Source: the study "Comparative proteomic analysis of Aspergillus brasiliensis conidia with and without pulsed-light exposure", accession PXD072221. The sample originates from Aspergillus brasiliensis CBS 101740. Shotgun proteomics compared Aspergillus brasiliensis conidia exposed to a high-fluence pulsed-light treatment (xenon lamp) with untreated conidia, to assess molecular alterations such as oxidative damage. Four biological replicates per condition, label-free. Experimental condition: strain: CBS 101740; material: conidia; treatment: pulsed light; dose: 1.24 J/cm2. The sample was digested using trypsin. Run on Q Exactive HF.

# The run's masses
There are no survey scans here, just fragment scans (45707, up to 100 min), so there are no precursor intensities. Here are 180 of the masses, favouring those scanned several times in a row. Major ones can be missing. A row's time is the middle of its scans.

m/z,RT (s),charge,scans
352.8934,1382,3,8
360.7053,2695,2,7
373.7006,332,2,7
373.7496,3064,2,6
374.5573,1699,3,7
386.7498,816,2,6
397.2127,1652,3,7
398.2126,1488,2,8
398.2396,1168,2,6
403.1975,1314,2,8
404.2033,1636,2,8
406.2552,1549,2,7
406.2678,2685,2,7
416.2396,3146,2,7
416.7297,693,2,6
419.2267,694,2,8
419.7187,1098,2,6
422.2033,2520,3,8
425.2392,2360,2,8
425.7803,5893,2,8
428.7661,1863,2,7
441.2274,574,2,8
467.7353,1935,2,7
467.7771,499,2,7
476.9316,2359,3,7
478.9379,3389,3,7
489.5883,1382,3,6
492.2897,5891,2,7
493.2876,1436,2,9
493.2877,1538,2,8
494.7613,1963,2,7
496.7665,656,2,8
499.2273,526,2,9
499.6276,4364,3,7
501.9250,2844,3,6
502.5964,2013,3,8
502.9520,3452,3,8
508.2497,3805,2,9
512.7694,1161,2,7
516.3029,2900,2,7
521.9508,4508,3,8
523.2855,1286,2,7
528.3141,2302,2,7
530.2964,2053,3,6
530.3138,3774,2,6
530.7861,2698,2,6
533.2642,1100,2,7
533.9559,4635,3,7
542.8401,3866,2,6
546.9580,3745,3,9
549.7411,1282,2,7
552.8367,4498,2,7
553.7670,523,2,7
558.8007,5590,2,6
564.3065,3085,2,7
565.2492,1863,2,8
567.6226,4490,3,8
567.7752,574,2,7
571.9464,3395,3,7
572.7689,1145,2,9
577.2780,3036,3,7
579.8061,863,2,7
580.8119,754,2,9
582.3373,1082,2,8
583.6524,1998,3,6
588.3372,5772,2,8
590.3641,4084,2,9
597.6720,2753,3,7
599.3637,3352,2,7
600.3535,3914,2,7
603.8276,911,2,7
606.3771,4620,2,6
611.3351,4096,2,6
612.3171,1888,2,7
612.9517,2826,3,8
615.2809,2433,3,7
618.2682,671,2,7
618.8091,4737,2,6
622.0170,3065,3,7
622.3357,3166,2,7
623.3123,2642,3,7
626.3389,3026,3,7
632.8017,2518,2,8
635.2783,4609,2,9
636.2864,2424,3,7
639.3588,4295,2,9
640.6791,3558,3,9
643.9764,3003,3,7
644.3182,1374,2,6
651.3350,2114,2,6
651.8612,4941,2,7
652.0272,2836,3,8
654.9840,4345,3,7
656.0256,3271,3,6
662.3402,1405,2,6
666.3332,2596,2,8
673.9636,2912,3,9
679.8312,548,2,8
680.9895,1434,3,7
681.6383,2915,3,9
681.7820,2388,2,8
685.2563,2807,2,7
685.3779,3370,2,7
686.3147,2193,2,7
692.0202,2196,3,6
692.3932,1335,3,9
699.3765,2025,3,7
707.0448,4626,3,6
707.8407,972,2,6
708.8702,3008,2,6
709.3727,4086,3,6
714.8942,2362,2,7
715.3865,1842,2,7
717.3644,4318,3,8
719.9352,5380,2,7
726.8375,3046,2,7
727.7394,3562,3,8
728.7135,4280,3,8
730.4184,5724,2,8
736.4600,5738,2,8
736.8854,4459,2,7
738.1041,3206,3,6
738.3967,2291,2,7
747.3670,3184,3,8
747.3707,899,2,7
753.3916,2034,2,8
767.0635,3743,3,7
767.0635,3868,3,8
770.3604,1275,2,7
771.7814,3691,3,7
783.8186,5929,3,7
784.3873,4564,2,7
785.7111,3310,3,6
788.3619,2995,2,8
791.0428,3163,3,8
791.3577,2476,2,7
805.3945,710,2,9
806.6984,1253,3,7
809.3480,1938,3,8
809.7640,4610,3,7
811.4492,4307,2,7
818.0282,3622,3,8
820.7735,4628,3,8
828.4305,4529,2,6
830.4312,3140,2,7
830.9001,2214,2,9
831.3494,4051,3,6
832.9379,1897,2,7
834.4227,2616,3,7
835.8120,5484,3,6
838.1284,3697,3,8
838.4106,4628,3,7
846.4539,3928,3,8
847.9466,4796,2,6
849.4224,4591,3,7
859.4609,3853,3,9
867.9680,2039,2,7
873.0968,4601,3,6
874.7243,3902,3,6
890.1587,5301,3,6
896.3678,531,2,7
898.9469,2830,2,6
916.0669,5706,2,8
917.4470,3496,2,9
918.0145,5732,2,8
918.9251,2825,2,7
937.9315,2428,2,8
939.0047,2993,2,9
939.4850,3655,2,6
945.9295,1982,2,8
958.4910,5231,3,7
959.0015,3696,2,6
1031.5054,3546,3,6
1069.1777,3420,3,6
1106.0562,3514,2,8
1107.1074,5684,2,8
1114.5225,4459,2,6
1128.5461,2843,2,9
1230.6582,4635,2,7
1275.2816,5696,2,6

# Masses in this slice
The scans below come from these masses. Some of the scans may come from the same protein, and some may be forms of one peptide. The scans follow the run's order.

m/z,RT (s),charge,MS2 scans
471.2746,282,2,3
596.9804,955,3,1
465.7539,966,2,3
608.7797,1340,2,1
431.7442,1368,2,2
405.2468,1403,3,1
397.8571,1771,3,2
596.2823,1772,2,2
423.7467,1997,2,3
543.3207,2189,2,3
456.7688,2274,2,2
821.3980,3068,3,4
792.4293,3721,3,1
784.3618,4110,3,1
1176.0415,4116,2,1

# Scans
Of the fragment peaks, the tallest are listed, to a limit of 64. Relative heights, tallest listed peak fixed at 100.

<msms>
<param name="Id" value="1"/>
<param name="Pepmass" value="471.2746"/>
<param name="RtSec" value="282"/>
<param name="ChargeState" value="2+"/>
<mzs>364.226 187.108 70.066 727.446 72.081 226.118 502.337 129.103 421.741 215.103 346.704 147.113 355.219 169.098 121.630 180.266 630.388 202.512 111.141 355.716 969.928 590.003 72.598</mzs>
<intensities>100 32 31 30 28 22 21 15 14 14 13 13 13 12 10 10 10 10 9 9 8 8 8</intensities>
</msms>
Match: VDPQLNKK (0.99)
Peak assignments:
y1 147.11
y4 502.34
y5 630.39
y6 727.45
y6++ 364.23
y7++ 421.74
b2 215.10
y1-H2O 129.10
y6-NH3++ 355.72
a2 187.11
PQ internal 226.12
Imm-P 70.07
Imm-V 72.08

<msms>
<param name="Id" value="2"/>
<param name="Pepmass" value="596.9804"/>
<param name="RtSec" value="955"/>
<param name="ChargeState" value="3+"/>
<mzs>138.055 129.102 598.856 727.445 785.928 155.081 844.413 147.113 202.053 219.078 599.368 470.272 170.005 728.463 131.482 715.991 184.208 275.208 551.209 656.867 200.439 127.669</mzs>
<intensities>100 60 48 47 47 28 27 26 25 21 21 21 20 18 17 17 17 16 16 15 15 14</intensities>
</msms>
Match: AM[Oxidation]GTTDVRVDPQLNKK (0.90)
Peak assignments:
y1 147.11
y2 275.21
y6 727.45
y10++ 598.86
y14++ 785.93
b2 219.08
y1-H2O 129.10
b2-CH4SO 155.08
DVRV internal 470.27

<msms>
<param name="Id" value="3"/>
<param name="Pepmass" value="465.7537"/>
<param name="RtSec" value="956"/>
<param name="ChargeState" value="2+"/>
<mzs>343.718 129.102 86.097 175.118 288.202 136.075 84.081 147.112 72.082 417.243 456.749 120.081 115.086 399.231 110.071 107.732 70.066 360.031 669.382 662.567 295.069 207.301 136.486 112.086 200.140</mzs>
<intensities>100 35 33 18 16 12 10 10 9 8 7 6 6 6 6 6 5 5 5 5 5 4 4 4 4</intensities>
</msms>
Match: KADAEAGLR (0.55)
Peak assignments:
y1 175.12
y2 288.20
b2 200.14
y4-NH3 399.23
precursor-H2O++ 456.75
Imm-K-NH3 84.08
Imm-L/I 86.10
Imm-R-NH3 112.09

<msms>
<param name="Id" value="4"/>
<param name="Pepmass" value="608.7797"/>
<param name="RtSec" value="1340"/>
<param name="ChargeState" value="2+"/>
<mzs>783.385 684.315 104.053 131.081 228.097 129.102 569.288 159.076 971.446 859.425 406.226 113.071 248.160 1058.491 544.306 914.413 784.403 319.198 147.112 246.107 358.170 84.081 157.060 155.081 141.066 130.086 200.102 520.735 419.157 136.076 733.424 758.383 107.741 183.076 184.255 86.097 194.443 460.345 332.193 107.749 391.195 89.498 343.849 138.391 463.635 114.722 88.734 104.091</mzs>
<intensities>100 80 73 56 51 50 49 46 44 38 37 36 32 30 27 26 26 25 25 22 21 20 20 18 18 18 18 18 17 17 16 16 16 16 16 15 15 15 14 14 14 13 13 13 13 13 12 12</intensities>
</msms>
Match: GTSGMVDYSATK (0.99)
Peak assignments:
y1 147.11
y2 248.16
y3 319.20
y4 406.23
y5 569.29
y6 684.32
y7 783.39
y8 914.41
y9 971.45
y10 1058.49
b2 159.08
b3 246.11
y1-H2O 129.10
y1-NH3 130.09
y10-H2O++ 520.74
b2-H2O 141.07
b3-H2O 228.10
a2 131.08
Imm-K-NH3 84.08
Imm-M 104.05
Imm-Y 136.08

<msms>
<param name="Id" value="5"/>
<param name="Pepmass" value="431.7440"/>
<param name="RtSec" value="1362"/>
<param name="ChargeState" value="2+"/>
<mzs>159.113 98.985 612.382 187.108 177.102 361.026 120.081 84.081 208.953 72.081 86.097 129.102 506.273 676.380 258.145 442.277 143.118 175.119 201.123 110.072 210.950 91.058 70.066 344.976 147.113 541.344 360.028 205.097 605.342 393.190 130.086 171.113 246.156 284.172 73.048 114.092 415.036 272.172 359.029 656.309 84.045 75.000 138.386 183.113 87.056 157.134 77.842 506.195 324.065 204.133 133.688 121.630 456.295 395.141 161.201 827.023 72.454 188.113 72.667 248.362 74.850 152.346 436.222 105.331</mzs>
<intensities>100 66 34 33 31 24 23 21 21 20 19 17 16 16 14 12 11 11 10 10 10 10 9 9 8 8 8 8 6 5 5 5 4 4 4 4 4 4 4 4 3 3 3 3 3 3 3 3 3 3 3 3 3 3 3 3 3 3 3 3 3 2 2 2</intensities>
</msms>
Match: SVAVLM[Oxidation]AR (0.99)
Peak assignments:
y1 175.12
y2 246.16
y3 393.19
y4 506.27
y5 605.34
y6 676.38
b2 187.11
b3 258.15
y4-CH4SO 442.28
y5-CH4SO 541.34
y6-CH4SO 612.38
a2 159.11
Imm-V 72.08
Imm-L/I 86.10
b2 M+1 188.11

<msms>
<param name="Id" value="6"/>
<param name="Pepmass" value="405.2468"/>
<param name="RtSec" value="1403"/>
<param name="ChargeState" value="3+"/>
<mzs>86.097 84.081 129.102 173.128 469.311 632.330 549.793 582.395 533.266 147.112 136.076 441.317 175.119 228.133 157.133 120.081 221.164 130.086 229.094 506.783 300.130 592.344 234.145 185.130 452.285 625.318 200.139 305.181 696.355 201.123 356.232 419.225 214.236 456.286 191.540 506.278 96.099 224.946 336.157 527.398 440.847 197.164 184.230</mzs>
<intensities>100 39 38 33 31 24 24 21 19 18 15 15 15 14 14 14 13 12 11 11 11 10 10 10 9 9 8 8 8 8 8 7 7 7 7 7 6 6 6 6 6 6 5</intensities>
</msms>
Match: KLNILVNNASK (0.99)
Peak assignments:
y1 147.11
y2 234.15
y3 305.18
y4 419.23
y5 533.27
y6 632.33
b3 356.23
b4 469.31
b5 582.40
y1-H2O 129.10
y1-NH3 130.09
b4-NH3 452.29
a4 441.32
LN-CO internal 200.14
LN internal 228.13
NN internal 229.09
NNA internal 300.13
Imm-K-NH3 84.08
Imm-L/I 86.10

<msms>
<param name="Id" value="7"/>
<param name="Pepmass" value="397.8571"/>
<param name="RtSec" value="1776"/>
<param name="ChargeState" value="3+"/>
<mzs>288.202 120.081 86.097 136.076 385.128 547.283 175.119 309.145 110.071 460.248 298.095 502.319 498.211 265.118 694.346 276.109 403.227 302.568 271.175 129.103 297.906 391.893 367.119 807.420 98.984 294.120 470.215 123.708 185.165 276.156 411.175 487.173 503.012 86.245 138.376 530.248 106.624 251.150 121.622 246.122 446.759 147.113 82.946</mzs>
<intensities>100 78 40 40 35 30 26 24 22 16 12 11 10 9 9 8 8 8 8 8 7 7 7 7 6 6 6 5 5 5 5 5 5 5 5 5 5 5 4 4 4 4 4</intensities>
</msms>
Match: SC[Carbamidomethyl]HLFSGDLR (0.99)
Peak assignments:
y1 175.12
y2 288.20
y3 403.23
y4 460.25
y5 547.28
y6 694.35
y7 807.42
b3 385.13
b4 498.21
y2-NH3 271.18
y5-NH3 530.25
b3-H2O 367.12
a4 470.22
HL internal 251.15
C[Carbamidomethyl]H internal 298.10
Imm-L/I 86.10
Imm-H 110.07
Imm-F 120.08

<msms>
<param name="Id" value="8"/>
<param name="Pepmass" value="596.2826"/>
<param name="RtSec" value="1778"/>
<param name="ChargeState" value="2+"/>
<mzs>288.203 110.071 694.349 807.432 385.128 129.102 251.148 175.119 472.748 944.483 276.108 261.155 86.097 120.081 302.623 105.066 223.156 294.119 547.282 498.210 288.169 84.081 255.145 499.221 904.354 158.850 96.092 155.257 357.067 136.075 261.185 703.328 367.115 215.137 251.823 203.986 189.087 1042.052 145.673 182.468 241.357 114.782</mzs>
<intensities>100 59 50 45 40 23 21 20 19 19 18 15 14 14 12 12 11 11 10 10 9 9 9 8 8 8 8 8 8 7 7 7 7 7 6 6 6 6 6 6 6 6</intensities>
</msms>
The same neutral mass as scan 7, in a different charge state and at about the same time. Shared peaks include that scan's b3, b4, y1, y2, y5, y6 and y7.
Match: SC[Carbamidomethyl]HLFSGDLR (0.99)
Peak assignments:
y1 175.12
y2 288.20
y5 547.28
y6 694.35
y7 807.43
y8 944.48
y8++ 472.75
b3 385.13
b4 498.21
b8 904.35
b3-H2O 367.12
HL-CO internal 223.16
HL internal 251.15
Imm-L/I 86.10
Imm-H 110.07
Imm-F 120.08

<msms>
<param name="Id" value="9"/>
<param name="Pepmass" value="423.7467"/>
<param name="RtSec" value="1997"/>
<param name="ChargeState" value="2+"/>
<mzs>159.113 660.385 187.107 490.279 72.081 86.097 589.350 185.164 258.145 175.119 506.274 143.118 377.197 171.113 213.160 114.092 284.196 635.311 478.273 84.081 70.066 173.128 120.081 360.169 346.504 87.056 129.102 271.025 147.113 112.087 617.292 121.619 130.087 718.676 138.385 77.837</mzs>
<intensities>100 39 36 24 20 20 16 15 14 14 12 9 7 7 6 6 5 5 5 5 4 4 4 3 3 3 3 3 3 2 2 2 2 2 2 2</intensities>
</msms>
Relative to scan 5, this peptide measures about 15.99 Da lighter. The peaks in common include that scan's b2, b3 and y1. Moved by the same mass: scan 5's y3 to 377.20, y4 to 490.28, y5 to 589.35, y6 to 660.39.
Match: SVAVLMAR (0.99)
Peak assignments:
y1 175.12
y3 377.20
y4 490.28
y5 589.35
y6 660.39
b2 187.11
b3 258.15
y3-NH3 360.17
a2 159.11
VA-CO internal 143.12
VA internal 171.11
VL-CO internal 185.16
VL internal 213.16
AVL internal 284.20
Imm-V 72.08
Imm-L/I 86.10
Imm-R-NH3 112.09

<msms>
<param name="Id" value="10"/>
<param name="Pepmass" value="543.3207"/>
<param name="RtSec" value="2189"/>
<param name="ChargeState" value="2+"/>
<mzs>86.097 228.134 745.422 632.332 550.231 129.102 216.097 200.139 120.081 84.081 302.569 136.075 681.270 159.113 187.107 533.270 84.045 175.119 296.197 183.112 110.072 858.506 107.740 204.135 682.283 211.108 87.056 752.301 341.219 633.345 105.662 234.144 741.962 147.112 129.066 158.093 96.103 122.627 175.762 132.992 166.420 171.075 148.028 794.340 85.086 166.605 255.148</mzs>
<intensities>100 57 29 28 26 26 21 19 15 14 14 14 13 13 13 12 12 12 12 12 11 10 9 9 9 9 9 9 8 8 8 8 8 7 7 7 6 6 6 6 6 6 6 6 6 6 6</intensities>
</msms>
Compared with scan 6, this peptide measures about 128.09 Da lighter. Recurring here: that scan's y1, y2, y5 and y6. Moved by the same mass: that scan's b3 to 228.13 (b2 here), b4 to 341.22 (b3 here).
Match: LNILVNNASK (0.99)
Peak assignments:
y1 147.11
y2 234.14
y5 533.27
y6 632.33
y7 745.42
y8 858.51
b2 228.13
b3 341.22
y1-H2O 129.10
b2-NH3 211.11
a2 200.14
Imm-K-NH3 84.08
Imm-L/I 86.10
Imm-N 87.06

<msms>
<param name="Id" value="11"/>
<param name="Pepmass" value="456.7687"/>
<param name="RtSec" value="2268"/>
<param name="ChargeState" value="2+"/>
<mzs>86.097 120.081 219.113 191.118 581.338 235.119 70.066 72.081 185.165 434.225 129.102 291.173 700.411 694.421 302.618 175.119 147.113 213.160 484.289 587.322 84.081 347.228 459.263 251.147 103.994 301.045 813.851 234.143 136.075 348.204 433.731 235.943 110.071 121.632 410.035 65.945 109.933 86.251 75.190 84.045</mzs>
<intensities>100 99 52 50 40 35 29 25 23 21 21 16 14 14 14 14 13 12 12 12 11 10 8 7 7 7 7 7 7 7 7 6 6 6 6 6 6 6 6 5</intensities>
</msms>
Match: FALPHLSK (0.99)
Peak assignments:
y1 147.11
y2 234.14
y3 347.23
y4 484.29
y5 581.34
y5++ 291.17
y6 694.42
b2 219.11
y1-H2O 129.10
a2 191.12
PH internal 235.12
LPH internal 348.20
Imm-P 70.07
Imm-K-NH3 84.08
Imm-L/I 86.10
Imm-H 110.07
Imm-F 120.08

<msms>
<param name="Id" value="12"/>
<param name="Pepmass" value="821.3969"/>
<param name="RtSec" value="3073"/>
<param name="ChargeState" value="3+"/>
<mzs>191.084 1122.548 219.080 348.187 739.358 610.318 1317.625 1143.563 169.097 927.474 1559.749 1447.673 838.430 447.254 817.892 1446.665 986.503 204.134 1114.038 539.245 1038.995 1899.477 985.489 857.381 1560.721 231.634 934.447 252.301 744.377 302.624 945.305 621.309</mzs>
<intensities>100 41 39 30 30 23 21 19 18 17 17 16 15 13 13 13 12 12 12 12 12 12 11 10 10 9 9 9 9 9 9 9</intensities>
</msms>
Match: M[Oxidation]APASEATKLESSGTFVEYVGSGK (0.99)
Peak assignments:
y2 204.13
y4 348.19
y5 447.25
y6 610.32
y7 739.36
y8 838.43
y9 985.49
y11 1143.56
y13 1317.63
y14 1446.67
y15 1559.75
y22++ 1122.55
b2 219.08
y22-NH3++ 1114.04
b6-CH4SO 539.25
a2 191.08
AP internal 169.10
y14 M+1 1447.67

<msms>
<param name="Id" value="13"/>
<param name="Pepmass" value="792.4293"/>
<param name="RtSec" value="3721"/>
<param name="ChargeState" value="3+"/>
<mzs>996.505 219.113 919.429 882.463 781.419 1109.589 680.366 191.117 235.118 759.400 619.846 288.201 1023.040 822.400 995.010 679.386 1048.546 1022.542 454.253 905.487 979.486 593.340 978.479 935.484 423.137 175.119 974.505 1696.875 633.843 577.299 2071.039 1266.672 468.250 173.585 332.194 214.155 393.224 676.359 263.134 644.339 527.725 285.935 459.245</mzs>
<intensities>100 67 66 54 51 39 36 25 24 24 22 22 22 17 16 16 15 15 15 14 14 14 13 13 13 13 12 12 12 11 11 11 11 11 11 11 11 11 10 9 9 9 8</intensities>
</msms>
Compared with scan 11, the neutral mass is about 1462.74 Da heavier. The peaks in common include that scan's b2. Shifted by that mass, divided by the ion's charge: scan 11's y2 to 1696.88 (y16 here), y5++ to 1022.54 (y19++ here).
Match: FALPHLSKGDSIINTTSTVAFR (0.99)
Peak assignments:
y1 175.12
y3 393.22
y5 593.34
y6 680.37
y7 781.42
y8 882.46
y9 996.51
y10 1109.59
y16 1696.88
y17++ 905.49
y19++ 1022.54
b2 219.11
b3 332.19
b6 679.39
b11++ 577.30
b12 1266.67
b12++ 633.84
y9-H2O 978.48
y9-NH3 979.49
b10-H2O 1048.55
a2 191.12
PH internal 235.12
y19++ M+1 1023.04

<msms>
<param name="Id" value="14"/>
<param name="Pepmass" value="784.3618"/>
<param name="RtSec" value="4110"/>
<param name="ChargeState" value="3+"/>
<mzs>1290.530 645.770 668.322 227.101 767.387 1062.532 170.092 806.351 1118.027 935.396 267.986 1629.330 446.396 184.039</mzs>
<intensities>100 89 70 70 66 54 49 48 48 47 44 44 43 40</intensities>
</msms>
Match: EGADVTIVYLPEEEEDAQDTK (0.60)
Peak assignments:
y7 806.35
y8 935.40
y11 1290.53
y11++ 645.77
b7-H2O 668.32
b8-H2O 767.39
PE internal 227.10

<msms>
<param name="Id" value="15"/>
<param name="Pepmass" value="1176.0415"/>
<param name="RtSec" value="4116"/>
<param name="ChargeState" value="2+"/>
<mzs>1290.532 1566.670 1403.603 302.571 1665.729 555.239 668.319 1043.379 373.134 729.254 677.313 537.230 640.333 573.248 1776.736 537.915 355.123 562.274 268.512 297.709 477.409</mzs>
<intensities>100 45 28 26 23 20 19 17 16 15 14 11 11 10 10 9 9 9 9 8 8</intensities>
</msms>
Match: EGADVTIVYLPEEEEDAQDTK (0.90)
Peak assignments:
y5 562.27
y6 677.31
y11 1290.53
y12 1403.60
y13 1566.67
y14 1665.73
b4 373.13
b6 573.25
b4-H2O 355.12
b6-H2O 555.24
b7-H2O 668.32
PEEEED internal 729.25

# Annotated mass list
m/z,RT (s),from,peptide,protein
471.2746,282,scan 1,VDPQLNKK,60S ribosomal protein L31 (A0A1L9UNZ5)
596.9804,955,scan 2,AM[Oxidation]GTTDVRVDPQLNKK,60S ribosomal protein L31 (A0A1L9UNZ5)
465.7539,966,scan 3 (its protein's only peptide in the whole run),KADAEAGLR (uncertain),"C2H2-type domain-containing protein (A0A1L9UUX9), if the peptide is right (rests on one peptide)"
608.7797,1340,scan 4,GTSGMVDYSATK,Oxidoreductase (A0A1L9UMG6)
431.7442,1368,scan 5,SVAVLM[Oxidation]AR,Oxidoreductase (A0A1L9UMG6)
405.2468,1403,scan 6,KLNILVNNASK,Oxidoreductase (A0A1L9UMG6)
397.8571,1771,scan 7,SC[Carbamidomethyl]HLFSGDLR,Oxidoreductase (A0A1L9UMG6)
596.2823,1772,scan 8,SC[Carbamidomethyl]HLFSGDLR,Oxidoreductase (A0A1L9UMG6)
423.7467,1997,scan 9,SVAVLMAR,Oxidoreductase (A0A1L9UMG6)
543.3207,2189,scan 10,LNILVNNASK,Oxidoreductase (A0A1L9UMG6)
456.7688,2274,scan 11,FALPHLSK,Oxidoreductase (A0A1L9UMG6)
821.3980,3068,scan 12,M[Oxidation]APASEATKLESSGTFVEYVGSGK,Oxidoreductase (A0A1L9UMG6)
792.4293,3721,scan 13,FALPHLSKGDSIINTTSTVAFR,Oxidoreductase (A0A1L9UMG6)
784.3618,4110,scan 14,EGADVTIVYLPEEEEDAQDTK (uncertain),"Oxidoreductase (A0A1L9UMG6), if the peptide is right"
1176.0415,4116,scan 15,EGADVTIVYLPEEEEDAQDTK,Oxidoreductase (A0A1L9UMG6)

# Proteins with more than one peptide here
- Scans 1 and 2: 2 peptides of 60S ribosomal protein L31 (ASPBRDRAFT_40945, A0A1L9UNZ5). These scans cover residues 24-39 of its 93 residues.
- Scans 4, 5, 6, 7, 8, 9, 10, 11, 12, 13 and 15: 9 peptides of Oxidoreductase (ASPBRDRAFT_176417, A0A1L9UMG6). These scans cover residues 29-52, 70-98, 107-116, 134-144 and 176-209 of its 297 residues. Scan 14 may belong here too.